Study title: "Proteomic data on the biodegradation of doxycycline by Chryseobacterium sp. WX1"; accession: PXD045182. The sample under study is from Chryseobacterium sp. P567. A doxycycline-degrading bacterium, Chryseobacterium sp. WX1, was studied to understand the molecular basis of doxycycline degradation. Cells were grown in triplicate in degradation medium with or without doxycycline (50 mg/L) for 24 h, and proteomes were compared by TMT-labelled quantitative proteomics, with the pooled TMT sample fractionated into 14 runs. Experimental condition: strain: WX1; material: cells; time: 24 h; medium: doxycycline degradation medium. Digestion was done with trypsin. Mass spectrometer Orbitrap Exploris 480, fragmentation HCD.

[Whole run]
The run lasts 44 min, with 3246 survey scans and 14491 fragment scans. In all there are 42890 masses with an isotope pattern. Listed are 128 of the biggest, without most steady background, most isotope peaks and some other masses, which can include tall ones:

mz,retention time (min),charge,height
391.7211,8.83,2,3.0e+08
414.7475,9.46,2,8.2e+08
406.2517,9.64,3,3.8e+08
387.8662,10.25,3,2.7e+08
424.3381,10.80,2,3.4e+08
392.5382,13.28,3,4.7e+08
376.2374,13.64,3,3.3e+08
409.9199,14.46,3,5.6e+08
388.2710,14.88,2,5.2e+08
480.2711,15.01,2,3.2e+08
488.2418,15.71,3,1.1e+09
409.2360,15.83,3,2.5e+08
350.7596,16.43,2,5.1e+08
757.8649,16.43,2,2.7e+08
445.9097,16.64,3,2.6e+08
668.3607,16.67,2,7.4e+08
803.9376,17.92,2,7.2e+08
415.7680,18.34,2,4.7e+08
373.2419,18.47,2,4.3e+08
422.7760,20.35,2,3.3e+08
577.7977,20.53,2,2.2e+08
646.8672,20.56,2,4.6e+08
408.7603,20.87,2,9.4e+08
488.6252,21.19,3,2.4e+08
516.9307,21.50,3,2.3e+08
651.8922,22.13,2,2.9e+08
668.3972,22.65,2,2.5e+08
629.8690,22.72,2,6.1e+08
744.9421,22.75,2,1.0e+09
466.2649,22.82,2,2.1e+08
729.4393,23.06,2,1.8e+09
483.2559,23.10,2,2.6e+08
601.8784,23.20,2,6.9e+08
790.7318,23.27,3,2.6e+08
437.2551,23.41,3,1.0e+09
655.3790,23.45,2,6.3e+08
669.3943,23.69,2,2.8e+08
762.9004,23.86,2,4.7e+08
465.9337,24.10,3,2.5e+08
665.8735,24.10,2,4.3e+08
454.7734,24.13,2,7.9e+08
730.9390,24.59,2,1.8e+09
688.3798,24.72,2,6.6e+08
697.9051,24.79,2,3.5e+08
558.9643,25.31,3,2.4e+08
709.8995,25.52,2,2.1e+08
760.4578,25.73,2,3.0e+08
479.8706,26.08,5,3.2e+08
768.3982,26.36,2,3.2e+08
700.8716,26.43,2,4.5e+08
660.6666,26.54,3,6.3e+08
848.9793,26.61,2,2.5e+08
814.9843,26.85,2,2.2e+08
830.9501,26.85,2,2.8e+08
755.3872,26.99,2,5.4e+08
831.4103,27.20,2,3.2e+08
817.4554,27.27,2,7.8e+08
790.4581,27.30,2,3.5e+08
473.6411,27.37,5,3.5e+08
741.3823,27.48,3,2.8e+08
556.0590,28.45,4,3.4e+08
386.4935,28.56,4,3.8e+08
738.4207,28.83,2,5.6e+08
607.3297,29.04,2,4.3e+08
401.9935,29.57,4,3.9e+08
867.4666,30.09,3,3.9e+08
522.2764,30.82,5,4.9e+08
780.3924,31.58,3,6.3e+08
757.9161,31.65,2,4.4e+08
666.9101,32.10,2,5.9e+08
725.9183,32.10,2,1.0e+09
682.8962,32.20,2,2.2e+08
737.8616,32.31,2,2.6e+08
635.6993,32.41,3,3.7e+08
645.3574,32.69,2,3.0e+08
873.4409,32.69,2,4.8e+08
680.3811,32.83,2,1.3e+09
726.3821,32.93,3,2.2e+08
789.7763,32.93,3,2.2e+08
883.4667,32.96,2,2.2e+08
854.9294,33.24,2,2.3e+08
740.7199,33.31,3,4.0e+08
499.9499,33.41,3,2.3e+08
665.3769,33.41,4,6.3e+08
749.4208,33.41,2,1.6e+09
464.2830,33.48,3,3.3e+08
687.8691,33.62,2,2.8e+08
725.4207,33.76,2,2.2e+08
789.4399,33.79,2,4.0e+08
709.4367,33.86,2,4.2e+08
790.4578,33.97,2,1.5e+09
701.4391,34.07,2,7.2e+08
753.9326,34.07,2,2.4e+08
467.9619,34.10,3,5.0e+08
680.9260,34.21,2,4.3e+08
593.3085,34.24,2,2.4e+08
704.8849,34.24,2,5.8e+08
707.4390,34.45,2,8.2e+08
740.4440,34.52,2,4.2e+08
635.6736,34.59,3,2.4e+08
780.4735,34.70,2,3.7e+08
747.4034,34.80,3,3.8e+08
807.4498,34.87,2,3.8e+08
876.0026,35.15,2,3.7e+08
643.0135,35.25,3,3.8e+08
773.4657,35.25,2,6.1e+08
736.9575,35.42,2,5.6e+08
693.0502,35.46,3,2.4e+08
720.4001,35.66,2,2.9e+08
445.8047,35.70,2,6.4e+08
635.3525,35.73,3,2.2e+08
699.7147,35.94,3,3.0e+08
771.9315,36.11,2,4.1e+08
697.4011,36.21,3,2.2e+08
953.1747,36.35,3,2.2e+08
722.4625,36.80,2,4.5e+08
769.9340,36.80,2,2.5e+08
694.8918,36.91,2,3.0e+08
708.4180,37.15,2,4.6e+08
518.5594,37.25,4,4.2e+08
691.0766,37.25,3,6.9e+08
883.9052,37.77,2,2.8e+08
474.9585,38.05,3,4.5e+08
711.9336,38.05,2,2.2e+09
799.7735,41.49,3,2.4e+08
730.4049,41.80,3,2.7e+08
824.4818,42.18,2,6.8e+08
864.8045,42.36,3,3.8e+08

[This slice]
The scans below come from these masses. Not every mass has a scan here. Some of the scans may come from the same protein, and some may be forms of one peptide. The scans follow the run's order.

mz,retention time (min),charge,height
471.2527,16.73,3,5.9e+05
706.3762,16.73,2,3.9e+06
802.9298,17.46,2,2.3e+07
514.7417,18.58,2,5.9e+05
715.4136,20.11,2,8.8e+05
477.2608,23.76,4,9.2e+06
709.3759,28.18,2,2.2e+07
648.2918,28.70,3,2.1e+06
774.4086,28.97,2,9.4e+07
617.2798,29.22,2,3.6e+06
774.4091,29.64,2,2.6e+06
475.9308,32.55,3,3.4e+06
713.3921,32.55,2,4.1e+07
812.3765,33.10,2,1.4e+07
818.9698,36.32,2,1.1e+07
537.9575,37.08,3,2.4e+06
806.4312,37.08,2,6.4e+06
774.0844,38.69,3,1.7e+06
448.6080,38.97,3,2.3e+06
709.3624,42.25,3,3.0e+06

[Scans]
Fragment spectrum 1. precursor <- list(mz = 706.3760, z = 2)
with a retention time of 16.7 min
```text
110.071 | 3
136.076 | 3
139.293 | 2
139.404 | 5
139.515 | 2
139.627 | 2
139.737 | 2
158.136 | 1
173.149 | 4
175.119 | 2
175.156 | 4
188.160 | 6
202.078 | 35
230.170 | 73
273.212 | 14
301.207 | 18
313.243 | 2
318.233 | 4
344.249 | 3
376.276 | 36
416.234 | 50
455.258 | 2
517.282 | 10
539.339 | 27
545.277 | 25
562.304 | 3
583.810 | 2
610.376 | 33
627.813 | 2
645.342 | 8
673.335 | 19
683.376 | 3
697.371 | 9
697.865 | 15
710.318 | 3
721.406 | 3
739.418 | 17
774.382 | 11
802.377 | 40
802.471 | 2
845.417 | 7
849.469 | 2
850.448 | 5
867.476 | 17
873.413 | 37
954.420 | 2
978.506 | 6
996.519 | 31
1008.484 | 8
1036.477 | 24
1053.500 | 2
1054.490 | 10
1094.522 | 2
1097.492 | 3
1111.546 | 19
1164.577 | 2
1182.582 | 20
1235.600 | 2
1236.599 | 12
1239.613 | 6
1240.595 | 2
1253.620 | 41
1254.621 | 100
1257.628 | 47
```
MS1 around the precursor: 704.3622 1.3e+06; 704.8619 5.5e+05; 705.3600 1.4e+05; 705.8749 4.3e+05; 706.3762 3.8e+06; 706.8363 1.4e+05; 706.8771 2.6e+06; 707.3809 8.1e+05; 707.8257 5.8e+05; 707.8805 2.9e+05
Candidate: (tmt)-ADEQEAYK(tmt)
Match confidence: almost certain
Protein: arginine deiminase (EU348_12100, A0A411DNL4, Chryseobacterium indologenes)
Identified fragments: 230.17 -> intact tag, 416.23 -> b2, 802.38 -> b5, 873.41 -> b6, 376.28 -> y1, 610.38 -> y3, 996.52 -> y6, 539.34 -> y2, 545.28 -> b3, 1036.48 -> b7, 673.34 -> b4, 1111.55 -> y7, 301.21 -> b1, 867.48 -> y5, 739.42 -> y4, 697.87 -> precursor-NH3^2+, 273.21 -> a1, 774.38 -> a5, 517.28 -> a3, 697.37 -> precursor-H2O^2+, 1008.48 -> a7, 645.34 -> a4, 845.42 -> a6, 978.51 -> y6-H2O, 850.45 -> y5-NH3, 136.08 -> imm(Y), 721.41 -> y4-H2O, 849.47 -> y5-H2O, 1094.52 -> y7-NH3

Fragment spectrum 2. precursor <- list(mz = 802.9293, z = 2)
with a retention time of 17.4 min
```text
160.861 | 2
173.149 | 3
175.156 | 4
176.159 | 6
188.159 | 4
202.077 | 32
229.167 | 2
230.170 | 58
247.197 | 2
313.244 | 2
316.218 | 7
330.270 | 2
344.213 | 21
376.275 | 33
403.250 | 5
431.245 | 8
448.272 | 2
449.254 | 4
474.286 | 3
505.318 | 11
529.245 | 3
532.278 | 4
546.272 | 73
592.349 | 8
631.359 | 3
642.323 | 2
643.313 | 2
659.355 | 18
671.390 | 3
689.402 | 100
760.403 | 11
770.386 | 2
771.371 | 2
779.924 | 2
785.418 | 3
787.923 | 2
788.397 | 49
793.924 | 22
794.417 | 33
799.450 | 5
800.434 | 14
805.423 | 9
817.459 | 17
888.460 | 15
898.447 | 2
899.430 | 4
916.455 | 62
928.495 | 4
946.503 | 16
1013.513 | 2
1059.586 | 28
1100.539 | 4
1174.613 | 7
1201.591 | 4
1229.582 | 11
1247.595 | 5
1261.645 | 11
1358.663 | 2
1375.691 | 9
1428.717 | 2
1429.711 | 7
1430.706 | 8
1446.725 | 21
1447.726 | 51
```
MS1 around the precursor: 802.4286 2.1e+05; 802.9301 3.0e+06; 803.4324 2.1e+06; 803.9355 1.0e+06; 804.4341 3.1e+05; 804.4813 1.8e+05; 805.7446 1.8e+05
Candidate: (tmt)-NSDLEQPSEK(tmt)
Match confidence: almost certain
Protein: Lon protease (lon, A0A411DP11, Chryseobacterium indologenes)
Identified fragments: 689.40 -> y4, 546.27 -> b3, 916.46 -> b6, 230.17 -> intact tag, 788.40 -> b5, 794.42 -> precursor-NH3^2+, 376.28 -> y1, 1059.59 -> y7, 793.92 -> precursor-H2O^2+, 344.21 -> b1, 659.36 -> b4, 817.46 -> y5, 946.50 -> y6, 888.46 -> a6, 800.43 -> y5-NH3, 1229.58 -> b9, 760.40 -> a5, 505.32 -> y2, 1261.65 -> y9, 592.35 -> y3, 431.25 -> b2, 316.22 -> a1, 1174.61 -> y8, 799.45 -> y5-H2O, 403.25 -> a2, 1100.54 -> b8, 1201.59 -> a9, 899.43 -> b6-NH3, 928.50 -> y6-H2O, 631.36 -> a4, 671.39 -> y4-H2O, 529.25 -> b3-NH3, 771.37 -> b5-NH3, 642.32 -> b4-NH3, 898.45 -> b6-H2O, 1013.51 -> b7, 770.39 -> b5-H2O

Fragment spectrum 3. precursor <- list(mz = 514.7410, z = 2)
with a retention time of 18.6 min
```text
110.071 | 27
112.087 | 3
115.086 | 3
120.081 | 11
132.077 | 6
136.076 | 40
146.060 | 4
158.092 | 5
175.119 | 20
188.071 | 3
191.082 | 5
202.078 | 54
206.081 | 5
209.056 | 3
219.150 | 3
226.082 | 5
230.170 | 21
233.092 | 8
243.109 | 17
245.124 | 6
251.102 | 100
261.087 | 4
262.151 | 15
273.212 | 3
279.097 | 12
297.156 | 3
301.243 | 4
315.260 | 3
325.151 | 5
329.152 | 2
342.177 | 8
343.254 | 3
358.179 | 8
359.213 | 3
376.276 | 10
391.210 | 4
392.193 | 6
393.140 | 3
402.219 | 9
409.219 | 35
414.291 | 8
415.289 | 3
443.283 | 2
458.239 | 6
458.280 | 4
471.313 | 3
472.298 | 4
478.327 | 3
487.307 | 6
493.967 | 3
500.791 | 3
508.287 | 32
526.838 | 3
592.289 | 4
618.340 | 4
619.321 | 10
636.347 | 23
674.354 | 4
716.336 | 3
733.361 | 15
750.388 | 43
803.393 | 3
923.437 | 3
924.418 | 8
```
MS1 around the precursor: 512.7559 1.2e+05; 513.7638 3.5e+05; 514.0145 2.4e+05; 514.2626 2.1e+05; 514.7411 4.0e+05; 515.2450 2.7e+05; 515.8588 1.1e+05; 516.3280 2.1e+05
Candidate: DYNQVFSR
Match confidence: almost certain
Protein: arginine deiminase (EU348_12100, A0A411DNL4, Chryseobacterium indologenes)
Identified fragments: 251.10 -> a2, 750.39 -> y6, 136.08 -> imm(Y), 409.22 -> y3, 508.29 -> y4, 636.35 -> y5, 175.12 -> y1, 243.11 -> internal NQ, 733.36 -> y6-NH3, 262.15 -> y2, 279.10 -> b2, 120.08 -> imm(F), 619.32 -> y5-NH3, 342.18 -> internal NQV, 245.12 -> y2-NH3, 392.19 -> y3-NH3, 158.09 -> y1-NH3, 261.09 -> b2-H2O, 391.21 -> y3-H2O, 618.34 -> y5-H2O, 393.14 -> b3, 112.09 -> imm(R-NH3)

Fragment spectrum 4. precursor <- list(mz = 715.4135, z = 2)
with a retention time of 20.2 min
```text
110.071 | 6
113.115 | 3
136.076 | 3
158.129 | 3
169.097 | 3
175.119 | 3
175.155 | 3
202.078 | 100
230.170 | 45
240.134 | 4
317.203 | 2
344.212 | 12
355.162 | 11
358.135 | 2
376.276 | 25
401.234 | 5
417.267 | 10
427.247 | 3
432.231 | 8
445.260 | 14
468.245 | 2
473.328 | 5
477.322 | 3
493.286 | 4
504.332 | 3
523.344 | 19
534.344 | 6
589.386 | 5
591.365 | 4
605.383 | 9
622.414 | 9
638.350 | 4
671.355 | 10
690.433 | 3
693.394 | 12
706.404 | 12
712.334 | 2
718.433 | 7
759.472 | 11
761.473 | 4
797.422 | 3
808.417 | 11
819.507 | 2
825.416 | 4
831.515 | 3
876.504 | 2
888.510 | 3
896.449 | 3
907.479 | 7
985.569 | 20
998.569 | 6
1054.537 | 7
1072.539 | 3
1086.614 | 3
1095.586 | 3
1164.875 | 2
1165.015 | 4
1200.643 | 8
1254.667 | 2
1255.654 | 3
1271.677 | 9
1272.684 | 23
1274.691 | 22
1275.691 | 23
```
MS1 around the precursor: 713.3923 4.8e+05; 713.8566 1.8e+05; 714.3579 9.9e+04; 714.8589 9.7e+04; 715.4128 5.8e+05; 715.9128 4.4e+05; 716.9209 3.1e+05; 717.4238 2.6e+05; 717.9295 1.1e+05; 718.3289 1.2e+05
Candidate: (tmt)-NTPEHVFK(tmt)
Match confidence: almost certain
Protein: Orotate phosphoribosyltransferase (pyrE, A0A1Z3W4F0, Chryseobacterium indologenes)
Identified fragments: 230.17 -> intact tag, 376.28 -> y1, 985.57 -> y6, 523.34 -> y2, 445.26 -> b2, 344.21 -> b1, 706.40 -> precursor-H2O^2+, 759.47 -> y4, 808.42 -> b5, 671.36 -> b4, 417.27 -> a2, 622.41 -> y3, 605.38 -> y3-NH3, 907.48 -> b6, 110.07 -> imm(H), 493.29 -> y6^2+, 888.51 -> y5, 1086.61 -> y7, 427.25 -> b2-H2O

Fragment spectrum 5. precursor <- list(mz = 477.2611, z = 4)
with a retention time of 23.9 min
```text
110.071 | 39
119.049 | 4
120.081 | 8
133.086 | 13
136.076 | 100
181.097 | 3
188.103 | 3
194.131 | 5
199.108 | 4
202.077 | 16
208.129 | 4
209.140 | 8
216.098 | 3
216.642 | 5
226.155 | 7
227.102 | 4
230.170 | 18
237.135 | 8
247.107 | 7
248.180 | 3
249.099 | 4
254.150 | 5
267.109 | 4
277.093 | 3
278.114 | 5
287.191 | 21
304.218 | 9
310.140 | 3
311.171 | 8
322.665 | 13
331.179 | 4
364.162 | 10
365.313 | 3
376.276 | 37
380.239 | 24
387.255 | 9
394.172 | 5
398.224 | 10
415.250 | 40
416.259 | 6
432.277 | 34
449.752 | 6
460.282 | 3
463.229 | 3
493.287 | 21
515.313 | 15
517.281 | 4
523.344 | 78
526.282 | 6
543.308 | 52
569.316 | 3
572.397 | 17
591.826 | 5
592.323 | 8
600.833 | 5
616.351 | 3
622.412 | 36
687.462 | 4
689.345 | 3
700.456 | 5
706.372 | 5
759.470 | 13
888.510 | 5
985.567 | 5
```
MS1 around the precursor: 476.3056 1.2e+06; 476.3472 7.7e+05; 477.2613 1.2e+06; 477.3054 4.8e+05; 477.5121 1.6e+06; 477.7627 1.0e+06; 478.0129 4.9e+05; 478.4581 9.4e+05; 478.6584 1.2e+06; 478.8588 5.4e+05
Compared with scan 4, the neutral mass is about 476.20 Da heavier. Recurring here: that scan's y1, y2, y3, y4, y5, y6 and y6^2+.
Candidate: (tmt)-GQQYNTPEHVFK(tmt)
Match confidence: almost certain
Protein: Orotate phosphoribosyltransferase (pyrE, A0A1Z3W4F0, Chryseobacterium indologenes)
Identified fragments: 136.08 -> imm(Y), 523.34 -> y2, 543.31 -> b3, 415.25 -> b2, 110.07 -> imm(H), 376.28 -> y1, 622.41 -> y3, 380.24 -> y4^2+, 493.29 -> y6^2+, 287.19 -> b1, 230.17 -> intact tag, 515.31 -> a3, 759.47 -> y4, 364.16 -> internal PEH, 398.22 -> b2-NH3, 387.26 -> a2, 120.08 -> imm(F), 592.32 -> y8-NH3^2+, 209.14 -> internal HV-CO, 237.14 -> internal HV, 526.28 -> b3-NH3, 706.37 -> b4, 591.83 -> y8-H2O^2+, 888.51 -> y5, 985.57 -> y6, 600.83 -> y8^2+, 278.11 -> internal YN, 249.10 -> internal EH-H2O, 227.10 -> internal PE, 199.11 -> internal TP, 267.11 -> internal EH, 463.23 -> internal PEHV, 188.10 -> internal NT-CO, 689.35 -> b4-NH3, 181.10 -> internal TP-H2O, 216.10 -> internal NT

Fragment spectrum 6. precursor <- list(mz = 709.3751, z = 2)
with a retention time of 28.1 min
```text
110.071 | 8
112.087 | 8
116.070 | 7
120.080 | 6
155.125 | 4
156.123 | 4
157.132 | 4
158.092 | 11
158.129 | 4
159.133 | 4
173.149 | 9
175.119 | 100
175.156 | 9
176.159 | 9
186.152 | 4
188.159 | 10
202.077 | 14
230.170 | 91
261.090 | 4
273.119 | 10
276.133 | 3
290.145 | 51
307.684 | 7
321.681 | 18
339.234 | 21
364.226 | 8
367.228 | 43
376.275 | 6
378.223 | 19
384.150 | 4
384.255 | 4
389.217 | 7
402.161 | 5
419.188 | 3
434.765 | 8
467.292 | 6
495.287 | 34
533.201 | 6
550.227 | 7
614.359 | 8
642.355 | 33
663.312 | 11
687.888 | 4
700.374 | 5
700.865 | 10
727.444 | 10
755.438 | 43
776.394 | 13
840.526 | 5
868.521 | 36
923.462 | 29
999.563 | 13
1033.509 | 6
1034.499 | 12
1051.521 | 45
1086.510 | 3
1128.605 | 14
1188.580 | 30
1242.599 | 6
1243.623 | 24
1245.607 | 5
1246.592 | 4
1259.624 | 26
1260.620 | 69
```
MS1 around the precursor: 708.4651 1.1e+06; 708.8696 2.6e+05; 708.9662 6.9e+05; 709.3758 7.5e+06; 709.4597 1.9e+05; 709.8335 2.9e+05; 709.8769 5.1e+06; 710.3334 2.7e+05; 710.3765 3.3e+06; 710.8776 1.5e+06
Candidate: (tmt)-HQFLLMEDR
Match confidence: almost certain
Protein: Orotate phosphoribosyltransferase (pyrE, A0A1Z3W4F0, Chryseobacterium indologenes)
Identified fragments: 175.12 -> y1, 230.17 -> intact tag, 290.15 -> y2, 1051.52 -> y8, 755.44 -> b4, 367.23 -> b1, 868.52 -> b5, 495.29 -> b2, 642.36 -> b3, 923.46 -> y7, 1243.62 -> b8, 339.23 -> a1, 378.22 -> b4^2+, 1128.61 -> b7, 776.39 -> y6, 999.56 -> b6, 1034.50 -> y8-NH3, 158.09 -> y1-NH3, 663.31 -> y5, 727.44 -> a4, 273.12 -> y2-NH3, 700.87 -> precursor-NH3^2+, 112.09 -> imm(R-NH3), 434.77 -> b5^2+, 614.36 -> a3, 110.07 -> imm(H), 550.23 -> y4, 389.22 -> internal QFL, 533.20 -> y4-NH3, 467.29 -> a2, 1033.51 -> y8-H2O, 120.08 -> imm(F), 700.37 -> precursor-H2O^2+, 840.53 -> a5, 402.16 -> y3-NH3, 261.09 -> internal ME, 419.19 -> y3, 276.13 -> internal QF

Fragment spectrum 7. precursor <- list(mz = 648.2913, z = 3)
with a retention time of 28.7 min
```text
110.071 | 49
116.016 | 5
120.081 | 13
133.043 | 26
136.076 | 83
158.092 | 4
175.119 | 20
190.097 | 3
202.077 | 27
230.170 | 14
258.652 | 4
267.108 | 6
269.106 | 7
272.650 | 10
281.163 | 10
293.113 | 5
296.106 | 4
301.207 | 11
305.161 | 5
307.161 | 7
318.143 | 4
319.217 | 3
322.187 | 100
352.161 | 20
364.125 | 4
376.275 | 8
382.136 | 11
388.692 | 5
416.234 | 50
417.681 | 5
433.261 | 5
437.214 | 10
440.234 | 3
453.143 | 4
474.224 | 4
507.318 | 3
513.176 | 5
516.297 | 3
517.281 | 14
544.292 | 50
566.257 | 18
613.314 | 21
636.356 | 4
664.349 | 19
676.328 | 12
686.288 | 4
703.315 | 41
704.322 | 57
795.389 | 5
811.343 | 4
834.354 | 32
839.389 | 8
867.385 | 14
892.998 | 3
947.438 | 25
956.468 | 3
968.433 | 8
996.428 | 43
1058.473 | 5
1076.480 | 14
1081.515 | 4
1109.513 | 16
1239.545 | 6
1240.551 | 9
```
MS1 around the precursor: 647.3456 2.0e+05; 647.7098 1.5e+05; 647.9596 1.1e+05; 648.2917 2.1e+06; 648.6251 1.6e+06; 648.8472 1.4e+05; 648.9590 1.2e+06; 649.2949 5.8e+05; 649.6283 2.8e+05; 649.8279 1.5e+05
Candidate: (tmt)-AN(deam)QC(cam)YELMHEDFR
Match confidence: almost certain
Protein: Lon protease (lon, A0A411DP11, Chryseobacterium indologenes)
Identified fragments: 322.19 -> y2, 136.08 -> imm(Y), 704.32 -> b4, 416.23 -> b2, 544.29 -> b3, 110.07 -> imm(H), 996.43 -> b6, 703.32 -> y5, 834.35 -> y6, 133.04 -> imm(C(cam)), 947.44 -> y7, 175.12 -> y1, 352.16 -> y5^2+, 566.26 -> y4, 1109.51 -> b7, 867.39 -> b5, 230.17 -> intact tag, 1076.48 -> y8, 120.08 -> imm(F), 676.33 -> a4, 382.14 -> internal HED, 301.21 -> b1, 437.21 -> y3, 1240.55 -> b8, 839.39 -> a5, 968.43 -> a6, 269.11 -> internal MH, 267.11 -> internal HE, 1239.55 -> y9, 293.11 -> internal YE, 417.68 -> y6^2+, 305.16 -> y2-NH3, 1058.47 -> y8-H2O, 513.18 -> internal MHED, 364.13 -> internal HED-H2O, 158.09 -> y1-NH3, 453.14 -> internal C(cam)YE, 686.29 -> y5-NH3, 811.34 -> b11^2+, 474.22 -> y7^2+, 1081.52 -> a7, 516.30 -> a3

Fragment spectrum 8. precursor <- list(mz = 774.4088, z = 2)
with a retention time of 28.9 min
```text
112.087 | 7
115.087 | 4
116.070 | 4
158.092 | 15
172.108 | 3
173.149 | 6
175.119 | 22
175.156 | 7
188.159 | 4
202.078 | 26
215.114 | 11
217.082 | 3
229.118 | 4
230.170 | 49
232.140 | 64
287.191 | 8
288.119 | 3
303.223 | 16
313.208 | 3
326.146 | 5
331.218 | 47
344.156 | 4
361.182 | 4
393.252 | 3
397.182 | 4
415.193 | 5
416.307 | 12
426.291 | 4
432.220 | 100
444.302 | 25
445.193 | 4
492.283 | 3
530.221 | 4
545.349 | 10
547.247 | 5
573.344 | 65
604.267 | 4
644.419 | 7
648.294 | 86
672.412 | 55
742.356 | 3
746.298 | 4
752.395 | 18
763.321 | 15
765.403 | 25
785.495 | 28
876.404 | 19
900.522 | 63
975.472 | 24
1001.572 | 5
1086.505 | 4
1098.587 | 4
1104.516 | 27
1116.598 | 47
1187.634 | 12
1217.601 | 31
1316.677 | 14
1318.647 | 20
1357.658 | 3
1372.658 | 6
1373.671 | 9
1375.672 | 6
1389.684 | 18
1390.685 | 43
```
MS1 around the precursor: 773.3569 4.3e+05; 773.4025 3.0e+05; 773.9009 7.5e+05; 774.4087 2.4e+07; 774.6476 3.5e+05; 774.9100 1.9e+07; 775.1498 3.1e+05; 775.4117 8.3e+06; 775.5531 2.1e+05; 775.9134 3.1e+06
Candidate: (tmt)-TIEVLDTDAEGR
Match confidence: almost certain
Protein: Leucyl aminopeptidase family protein (EG352_04515, A0AAD0YQP4, Chryseobacterium indologenes)
Identified fragments: 432.22 -> y4, 648.29 -> y6, 573.34 -> b3, 232.14 -> y2, 900.52 -> b6, 672.41 -> b4, 230.17 -> intact tag, 331.22 -> b1, 1116.60 -> b8, 1217.60 -> y11, 785.50 -> b5, 1104.52 -> y10, 765.40 -> precursor-H2O^2+, 444.30 -> b2, 975.47 -> y9, 175.12 -> y1, 876.40 -> y8, 303.22 -> a1, 158.09 -> y1-NH3, 763.32 -> y7, 1316.68 -> b10, 416.31 -> a2, 1187.63 -> b9, 215.11 -> y2-NH3, 545.35 -> a3, 644.42 -> a4, 112.09 -> imm(R-NH3), 1001.57 -> b7, 547.25 -> y5, 415.19 -> y4-NH3, 1098.59 -> b8-H2O, 746.30 -> y7-NH3, 1086.51 -> y10-H2O, 426.29 -> b2-H2O, 229.12 -> internal EV, 344.16 -> y3-NH3, 361.18 -> y3, 445.19 -> internal LDTD, 530.22 -> y5-NH3, 217.08 -> internal DT, 288.12 -> internal TDA

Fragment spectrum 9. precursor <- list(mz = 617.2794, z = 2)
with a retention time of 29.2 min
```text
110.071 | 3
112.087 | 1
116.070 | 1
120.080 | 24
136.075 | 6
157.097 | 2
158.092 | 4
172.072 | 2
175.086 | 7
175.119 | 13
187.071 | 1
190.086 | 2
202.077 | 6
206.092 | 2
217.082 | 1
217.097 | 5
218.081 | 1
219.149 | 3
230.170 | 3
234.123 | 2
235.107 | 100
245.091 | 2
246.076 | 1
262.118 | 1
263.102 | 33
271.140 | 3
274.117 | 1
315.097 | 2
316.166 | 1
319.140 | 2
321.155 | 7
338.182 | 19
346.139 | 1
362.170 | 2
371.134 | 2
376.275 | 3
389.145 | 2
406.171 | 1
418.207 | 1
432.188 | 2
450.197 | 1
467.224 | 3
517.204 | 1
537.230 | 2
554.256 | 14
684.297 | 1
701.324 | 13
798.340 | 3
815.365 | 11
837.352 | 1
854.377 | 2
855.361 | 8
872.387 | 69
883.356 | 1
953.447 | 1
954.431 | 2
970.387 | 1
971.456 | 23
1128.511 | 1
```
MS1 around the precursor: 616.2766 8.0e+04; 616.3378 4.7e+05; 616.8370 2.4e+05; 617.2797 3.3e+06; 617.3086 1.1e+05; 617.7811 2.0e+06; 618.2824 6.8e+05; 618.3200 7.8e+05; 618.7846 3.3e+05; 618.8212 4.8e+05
Candidate: DFVGNFSEYR
Match confidence: almost certain
Protein: ABC transporter ATP-binding protein (EU348_06500, A0A411DKQ8, Chryseobacterium indologenes)
Identified fragments: 235.11 -> a2, 872.39 -> y7, 263.10 -> b2, 120.08 -> imm(F), 971.46 -> y8, 338.18 -> y2, 554.26 -> y4, 175.12 -> y1, 701.32 -> y5, 815.37 -> y6, 855.36 -> y7-NH3, 321.16 -> y2-NH3, 136.08 -> imm(Y), 158.09 -> y1-NH3, 467.22 -> y3, 271.14 -> internal VGN, 798.34 -> y6-NH3, 854.38 -> y7-H2O, 172.07 -> internal GN, 319.14 -> internal GNF, 157.10 -> internal VG, 234.12 -> internal NF-CO, 954.43 -> y8-NH3, 537.23 -> y4-NH3, 362.17 -> b3, 245.09 -> b2-H2O, 112.09 -> imm(R-NH3), 217.08 -> internal SE, 262.12 -> internal NF, 953.45 -> y8-H2O, 418.21 -> internal FVGN, 684.30 -> y5-NH3, 406.17 -> internal GNFS, 450.20 -> y3-NH3

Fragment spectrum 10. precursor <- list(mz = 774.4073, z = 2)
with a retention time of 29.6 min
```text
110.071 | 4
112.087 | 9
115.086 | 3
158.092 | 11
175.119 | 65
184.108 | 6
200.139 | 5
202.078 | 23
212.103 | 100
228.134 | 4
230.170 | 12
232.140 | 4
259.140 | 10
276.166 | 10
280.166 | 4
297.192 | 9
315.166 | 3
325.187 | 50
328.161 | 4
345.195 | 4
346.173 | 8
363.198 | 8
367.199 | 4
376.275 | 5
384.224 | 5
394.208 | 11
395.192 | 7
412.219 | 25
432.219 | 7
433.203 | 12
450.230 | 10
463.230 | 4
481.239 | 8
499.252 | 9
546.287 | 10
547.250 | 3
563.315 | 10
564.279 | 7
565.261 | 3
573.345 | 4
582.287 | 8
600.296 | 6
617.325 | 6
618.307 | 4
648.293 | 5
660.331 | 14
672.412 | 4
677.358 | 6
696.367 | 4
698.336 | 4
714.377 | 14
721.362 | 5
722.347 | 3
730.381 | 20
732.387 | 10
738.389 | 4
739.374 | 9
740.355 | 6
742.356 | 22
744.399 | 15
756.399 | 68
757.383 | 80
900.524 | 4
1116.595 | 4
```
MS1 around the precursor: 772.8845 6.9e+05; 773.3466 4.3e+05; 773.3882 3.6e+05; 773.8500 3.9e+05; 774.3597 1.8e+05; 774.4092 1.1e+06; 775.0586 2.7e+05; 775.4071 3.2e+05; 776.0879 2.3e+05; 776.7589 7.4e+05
The same precursor as scan 8. The peaks in common include scan 8's b4, b6, b8, y1, y2, y4, y5 and y6.
Candidate: (tmt)-TIEVLDTDAEGR
Match confidence: highly likely
Protein: Leucyl aminopeptidase family protein (EG352_04515, A0AAD0YQP4, Chryseobacterium indologenes)
Identified fragments: 175.12 -> y1, 230.17 -> intact tag, 158.09 -> y1-NH3, 112.09 -> imm(R-NH3), 432.22 -> y4, 600.30 -> y11-H2O^2+, 648.29 -> y6, 232.14 -> y2, 900.52 -> b6, 672.41 -> b4, 573.35 -> b3, 1116.60 -> b8, 547.25 -> y5

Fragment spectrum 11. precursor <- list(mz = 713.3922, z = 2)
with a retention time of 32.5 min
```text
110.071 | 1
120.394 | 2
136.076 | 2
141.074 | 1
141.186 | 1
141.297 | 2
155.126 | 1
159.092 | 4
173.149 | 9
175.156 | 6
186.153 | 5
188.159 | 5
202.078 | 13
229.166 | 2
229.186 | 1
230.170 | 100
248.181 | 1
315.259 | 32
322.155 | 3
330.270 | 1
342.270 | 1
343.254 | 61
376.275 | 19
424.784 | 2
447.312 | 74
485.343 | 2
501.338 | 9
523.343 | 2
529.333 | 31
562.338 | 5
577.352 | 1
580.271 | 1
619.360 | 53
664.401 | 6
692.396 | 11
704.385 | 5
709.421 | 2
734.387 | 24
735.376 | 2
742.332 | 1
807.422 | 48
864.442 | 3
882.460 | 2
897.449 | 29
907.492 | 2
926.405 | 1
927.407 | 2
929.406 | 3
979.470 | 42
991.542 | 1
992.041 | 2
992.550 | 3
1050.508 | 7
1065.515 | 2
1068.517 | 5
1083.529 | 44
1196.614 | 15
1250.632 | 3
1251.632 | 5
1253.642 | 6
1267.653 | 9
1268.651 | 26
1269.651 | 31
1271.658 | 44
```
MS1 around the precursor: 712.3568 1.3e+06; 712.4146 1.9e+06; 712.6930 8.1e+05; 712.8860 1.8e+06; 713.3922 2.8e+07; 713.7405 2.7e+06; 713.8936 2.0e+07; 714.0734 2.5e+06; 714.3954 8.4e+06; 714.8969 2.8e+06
Candidate: (tmt)-LWYDGDAK(tmt)
Match confidence: almost certain
Protein: VOC family protein (EU348_09785, A0A411DMD6, Chryseobacterium indologenes)
Identified fragments: 230.17 -> intact tag, 447.31 -> y2, 343.25 -> b1, 619.36 -> y4, 807.42 -> b4, 1083.53 -> y7, 979.47 -> b6, 315.26 -> a1, 529.33 -> b2, 897.45 -> y6, 734.39 -> y5, 376.28 -> y1, 692.40 -> b3, 501.34 -> a2, 1050.51 -> b7, 664.40 -> a3, 704.39 -> precursor-H2O^2+, 562.34 -> y3, 159.09 -> imm(W), 864.44 -> b5, 1065.52 -> y7-H2O, 136.08 -> imm(Y)

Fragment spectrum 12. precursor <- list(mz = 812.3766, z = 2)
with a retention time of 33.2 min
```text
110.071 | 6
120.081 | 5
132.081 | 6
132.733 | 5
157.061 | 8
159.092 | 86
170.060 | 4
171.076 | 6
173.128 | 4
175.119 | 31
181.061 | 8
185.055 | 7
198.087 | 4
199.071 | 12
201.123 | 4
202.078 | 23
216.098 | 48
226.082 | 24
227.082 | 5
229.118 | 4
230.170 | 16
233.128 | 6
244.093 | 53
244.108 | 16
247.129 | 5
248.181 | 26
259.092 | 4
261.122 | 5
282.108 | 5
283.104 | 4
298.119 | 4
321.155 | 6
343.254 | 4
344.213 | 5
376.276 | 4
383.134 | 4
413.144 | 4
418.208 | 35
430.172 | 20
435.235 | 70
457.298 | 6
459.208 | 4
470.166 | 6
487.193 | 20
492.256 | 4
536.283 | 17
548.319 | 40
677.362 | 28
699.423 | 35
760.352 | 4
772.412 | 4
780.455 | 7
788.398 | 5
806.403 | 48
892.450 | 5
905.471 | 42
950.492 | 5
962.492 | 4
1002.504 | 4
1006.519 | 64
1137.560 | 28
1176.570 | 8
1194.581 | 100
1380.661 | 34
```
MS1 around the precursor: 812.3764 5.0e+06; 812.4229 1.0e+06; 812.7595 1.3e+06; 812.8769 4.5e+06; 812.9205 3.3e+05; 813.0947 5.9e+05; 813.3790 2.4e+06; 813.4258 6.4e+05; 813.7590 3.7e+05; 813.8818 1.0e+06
Candidate: NEWGMTVEEIPYR
Match confidence: almost certain
Protein: arginine deiminase (EU348_12100, A0A411DNL4, Chryseobacterium indologenes)
Identified fragments: 1194.58 -> y10, 159.09 -> imm(W), 435.24 -> y3, 1006.52 -> y8, 244.09 -> b2, 806.40 -> y6, 216.10 -> a2, 905.47 -> y7, 548.32 -> y4, 418.21 -> y3-NH3, 1380.66 -> y11, 175.12 -> y1, 1137.56 -> y9, 677.36 -> y5, 226.08 -> b2-H2O, 430.17 -> b3, 487.19 -> b4, 244.11 -> internal WG, 1176.57 -> y10-H2O, 233.13 -> internal PY-CO, 470.17 -> b4-NH3, 321.16 -> y2-NH3, 261.12 -> internal PY, 788.40 -> y6-H2O, 459.21 -> internal TVEE, 413.14 -> b3-NH3, 201.12 -> internal TV, 259.09 -> internal EE, 173.13 -> internal TV-CO, 229.12 -> internal VE

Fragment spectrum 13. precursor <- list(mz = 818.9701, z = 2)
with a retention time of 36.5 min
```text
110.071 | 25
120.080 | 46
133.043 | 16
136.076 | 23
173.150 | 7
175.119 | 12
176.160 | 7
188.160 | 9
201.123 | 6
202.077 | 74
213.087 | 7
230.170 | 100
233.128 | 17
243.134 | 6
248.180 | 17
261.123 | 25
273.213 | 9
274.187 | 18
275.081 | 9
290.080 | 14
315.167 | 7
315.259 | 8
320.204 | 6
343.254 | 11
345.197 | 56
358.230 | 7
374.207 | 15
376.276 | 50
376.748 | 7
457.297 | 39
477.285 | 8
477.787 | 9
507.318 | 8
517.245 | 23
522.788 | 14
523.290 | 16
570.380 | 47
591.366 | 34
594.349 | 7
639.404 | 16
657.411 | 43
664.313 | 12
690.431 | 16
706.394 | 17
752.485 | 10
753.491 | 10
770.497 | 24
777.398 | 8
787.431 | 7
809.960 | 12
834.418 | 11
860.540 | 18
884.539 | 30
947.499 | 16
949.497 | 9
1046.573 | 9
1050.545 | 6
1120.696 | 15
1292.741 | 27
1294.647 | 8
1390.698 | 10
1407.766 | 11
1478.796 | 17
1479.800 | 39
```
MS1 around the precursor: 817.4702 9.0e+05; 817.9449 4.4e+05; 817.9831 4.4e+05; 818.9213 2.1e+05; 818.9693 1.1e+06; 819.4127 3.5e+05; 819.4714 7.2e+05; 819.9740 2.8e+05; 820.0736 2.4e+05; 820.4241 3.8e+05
Candidate: (tmt)-N(deam)GDFIGIVSQK(tmt)
Match confidence: almost certain
Protein: Lon protease (lon, A0A411DP11, Chryseobacterium indologenes)
Identified fragments: 230.17 -> intact tag, 345.20 -> b1, 376.28 -> y1, 120.08 -> imm(F), 591.37 -> y3, 1292.74 -> y10, 517.25 -> b3, 860.54 -> y6, 690.43 -> y4, 947.50 -> b7, 1120.70 -> y8, 809.96 -> precursor-H2O^2+, 664.31 -> b4, 834.42 -> b6, 1046.57 -> b8, 777.40 -> b5, 315.17 -> internal VSQ

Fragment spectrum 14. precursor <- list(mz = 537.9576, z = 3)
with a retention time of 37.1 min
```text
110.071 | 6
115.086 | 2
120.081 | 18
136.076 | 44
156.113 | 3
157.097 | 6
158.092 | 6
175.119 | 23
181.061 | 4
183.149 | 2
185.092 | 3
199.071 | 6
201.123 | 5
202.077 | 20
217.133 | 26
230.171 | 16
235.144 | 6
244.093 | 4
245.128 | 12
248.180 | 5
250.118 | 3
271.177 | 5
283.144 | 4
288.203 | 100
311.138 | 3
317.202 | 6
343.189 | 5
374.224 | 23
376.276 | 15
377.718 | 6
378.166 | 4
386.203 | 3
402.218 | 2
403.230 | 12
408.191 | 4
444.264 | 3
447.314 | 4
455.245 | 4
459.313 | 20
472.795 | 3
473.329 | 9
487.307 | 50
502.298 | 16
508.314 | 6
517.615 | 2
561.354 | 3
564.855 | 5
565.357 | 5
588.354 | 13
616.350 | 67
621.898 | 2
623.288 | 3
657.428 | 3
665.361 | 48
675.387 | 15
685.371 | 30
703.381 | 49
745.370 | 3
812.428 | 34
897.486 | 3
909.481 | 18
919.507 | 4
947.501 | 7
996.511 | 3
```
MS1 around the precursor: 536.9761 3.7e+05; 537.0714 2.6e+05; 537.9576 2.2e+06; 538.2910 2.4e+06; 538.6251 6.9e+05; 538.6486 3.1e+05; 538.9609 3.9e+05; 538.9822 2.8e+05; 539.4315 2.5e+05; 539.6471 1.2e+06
Candidate: (tmt)-SGIESPFYVDLR
Match confidence: almost certain
Protein: Orotate phosphoribosyltransferase (pyrE, A0A1Z3W4F0, Chryseobacterium indologenes)
Identified fragments: 288.20 -> y2, 616.35 -> b4, 487.31 -> b3, 703.38 -> b5, 665.36 -> y5, 136.08 -> imm(Y), 812.43 -> y6, 685.37 -> b5-H2O, 217.13 -> internal PF-CO, 374.22 -> b2, 175.12 -> y1, 459.31 -> a3, 909.48 -> y7, 120.08 -> imm(F), 502.30 -> y4, 230.17 -> intact tag, 675.39 -> a5, 588.35 -> a4, 403.23 -> y3, 245.13 -> internal PF, 947.50 -> b7, 317.20 -> b1, 157.10 -> internal SP-CO, 158.09 -> y1-NH3, 271.18 -> y2-NH3, 283.14 -> internal FY-CO, 378.17 -> internal YVD, 408.19 -> internal PFY, 919.51 -> a7, 455.25 -> y7^2+, 185.09 -> internal SP, 996.51 -> y8, 311.14 -> internal FY, 386.20 -> y3-NH3

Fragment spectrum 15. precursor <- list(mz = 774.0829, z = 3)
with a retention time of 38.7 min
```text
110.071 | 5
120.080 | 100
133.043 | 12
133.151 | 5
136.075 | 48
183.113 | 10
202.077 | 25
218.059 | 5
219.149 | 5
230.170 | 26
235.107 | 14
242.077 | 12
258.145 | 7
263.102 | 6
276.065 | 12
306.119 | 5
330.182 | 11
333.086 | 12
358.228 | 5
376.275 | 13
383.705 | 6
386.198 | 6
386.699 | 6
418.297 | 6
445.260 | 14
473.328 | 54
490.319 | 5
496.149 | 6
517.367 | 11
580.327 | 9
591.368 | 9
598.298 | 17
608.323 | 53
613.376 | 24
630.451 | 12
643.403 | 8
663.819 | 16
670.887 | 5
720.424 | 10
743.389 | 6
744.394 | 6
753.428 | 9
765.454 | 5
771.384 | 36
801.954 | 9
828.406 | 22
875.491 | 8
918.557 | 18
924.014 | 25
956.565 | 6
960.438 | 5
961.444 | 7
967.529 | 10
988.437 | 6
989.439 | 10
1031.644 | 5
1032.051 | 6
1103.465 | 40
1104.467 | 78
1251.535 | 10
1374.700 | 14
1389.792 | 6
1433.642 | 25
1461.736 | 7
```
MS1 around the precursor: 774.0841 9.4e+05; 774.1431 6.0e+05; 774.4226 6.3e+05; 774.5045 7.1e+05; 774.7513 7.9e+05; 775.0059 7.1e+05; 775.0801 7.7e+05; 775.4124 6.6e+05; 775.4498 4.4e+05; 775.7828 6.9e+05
Candidate: SGIESPFYVDLRPLASDPK(tmt)
Match confidence: almost certain
Protein: Orotate phosphoribosyltransferase (pyrE, A0A1Z3W4F0, Chryseobacterium indologenes)
Identified fragments: 120.08 -> imm(F), 473.33 -> y2, 136.08 -> imm(Y), 230.17 -> intact tag, 924.01 -> y14^2+, 613.38 -> y9^2+, 376.28 -> y1, 720.42 -> y11^2+, 967.53 -> y15^2+, 801.95 -> y12^2+, 875.49 -> y13^2+, 1461.74 -> b13, 258.15 -> b3, 956.57 -> y7, 1032.05 -> y16^2+, 670.89 -> y10^2+

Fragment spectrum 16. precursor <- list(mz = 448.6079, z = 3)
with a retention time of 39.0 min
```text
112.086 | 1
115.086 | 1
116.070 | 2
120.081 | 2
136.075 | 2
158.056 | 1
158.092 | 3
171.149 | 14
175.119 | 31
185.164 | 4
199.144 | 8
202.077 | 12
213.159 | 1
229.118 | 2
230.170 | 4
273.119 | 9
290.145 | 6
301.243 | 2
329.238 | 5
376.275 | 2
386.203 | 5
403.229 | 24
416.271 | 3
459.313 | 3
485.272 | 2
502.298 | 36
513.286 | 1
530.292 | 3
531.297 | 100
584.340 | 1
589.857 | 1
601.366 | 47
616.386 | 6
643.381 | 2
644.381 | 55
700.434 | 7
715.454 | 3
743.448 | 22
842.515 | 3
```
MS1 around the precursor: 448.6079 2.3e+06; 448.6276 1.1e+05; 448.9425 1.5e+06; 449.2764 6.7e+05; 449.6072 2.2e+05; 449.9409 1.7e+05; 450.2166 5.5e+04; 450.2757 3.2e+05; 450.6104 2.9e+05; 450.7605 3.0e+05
Candidate: (tmt)-VSDIVVVLDR
Match confidence: almost certain
Protein: Orotate phosphoribosyltransferase (pyrE, A0A1Z3W4F0, Chryseobacterium indologenes)
Identified fragments: 531.30 -> b3, 644.38 -> b4, 601.37 -> y5, 502.30 -> y4, 175.12 -> y1, 403.23 -> y3, 743.45 -> b5, 171.15 -> internal VV-CO, 273.12 -> y2-NH3, 199.14 -> internal VV, 700.43 -> y6, 290.15 -> y2, 616.39 -> a4, 386.20 -> y3-NH3, 329.24 -> b1, 230.17 -> intact tag, 185.16 -> internal IV-CO, 715.45 -> a5, 158.09 -> y1-NH3, 842.52 -> b6, 416.27 -> b2, 301.24 -> a1, 229.12 -> internal DI, 485.27 -> y4-NH3, 112.09 -> imm(R-NH3), 513.29 -> b3-H2O, 213.16 -> internal IV, 584.34 -> y5-NH3

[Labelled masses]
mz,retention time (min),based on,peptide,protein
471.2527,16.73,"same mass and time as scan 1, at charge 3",(tmt)-ADEQEAYK(tmt),arginine deiminase (A0A411DNL4)
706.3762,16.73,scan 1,(tmt)-ADEQEAYK(tmt),arginine deiminase (A0A411DNL4)
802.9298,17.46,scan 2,(tmt)-NSDLEQPSEK(tmt),lon
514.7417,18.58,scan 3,DYNQVFSR,arginine deiminase (A0A411DNL4)
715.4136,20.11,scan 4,(tmt)-NTPEHVFK(tmt),pyrE
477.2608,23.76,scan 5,(tmt)-GQQYNTPEHVFK(tmt),pyrE
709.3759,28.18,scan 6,(tmt)-HQFLLMEDR,pyrE
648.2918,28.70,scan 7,(tmt)-AN(deam)QC(cam)YELMHEDFR,lon
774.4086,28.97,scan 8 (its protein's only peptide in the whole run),(tmt)-TIEVLDTDAEGR,Leucyl aminopeptidase family protein (A0AAD0YQP4) (rests on one peptide)
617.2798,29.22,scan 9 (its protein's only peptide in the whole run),DFVGNFSEYR,ABC transporter ATP-binding protein (A0A411DKQ8) (rests on one peptide)
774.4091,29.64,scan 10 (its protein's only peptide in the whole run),(tmt)-TIEVLDTDAEGR,Leucyl aminopeptidase family protein (A0AAD0YQP4) (rests on one peptide)
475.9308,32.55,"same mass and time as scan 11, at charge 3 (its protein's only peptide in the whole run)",(tmt)-LWYDGDAK(tmt),VOC family protein (A0A411DMD6) (rests on one peptide)
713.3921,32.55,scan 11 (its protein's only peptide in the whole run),(tmt)-LWYDGDAK(tmt),VOC family protein (A0A411DMD6) (rests on one peptide)
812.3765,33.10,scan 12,NEWGMTVEEIPYR,arginine deiminase (A0A411DNL4)
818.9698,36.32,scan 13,(tmt)-N(deam)GDFIGIVSQK(tmt),lon
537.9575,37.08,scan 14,(tmt)-SGIESPFYVDLR,pyrE
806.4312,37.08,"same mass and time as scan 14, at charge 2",(tmt)-SGIESPFYVDLR,pyrE
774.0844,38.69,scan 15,SGIESPFYVDLRPLASDPK(tmt),pyrE
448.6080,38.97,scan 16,(tmt)-VSDIVVVLDR,pyrE
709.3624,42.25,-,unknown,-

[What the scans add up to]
- Scans 1, 3 and 12: 3 peptides of arginine deiminase (EU348_12100, A0A411DNL4, Chryseobacterium indologenes). These scans cover residues 78-85, 105-112 and 273-285 of its 304 residues.
- Scans 2, 7 and 13: 3 peptides of Lon protease (lon, A0A411DP11, Chryseobacterium indologenes). These scans cover residues 76-96 and 224-236 of its 801 residues.
- Scans 4, 5, 6, 14, 15 and 16: 6 peptides of Orotate phosphoribosyltransferase (pyrE, A0A1Z3W4F0, Chryseobacterium indologenes). These scans cover residues 26-44, 140-149, 288-296 and 403-414 of its 459 residues.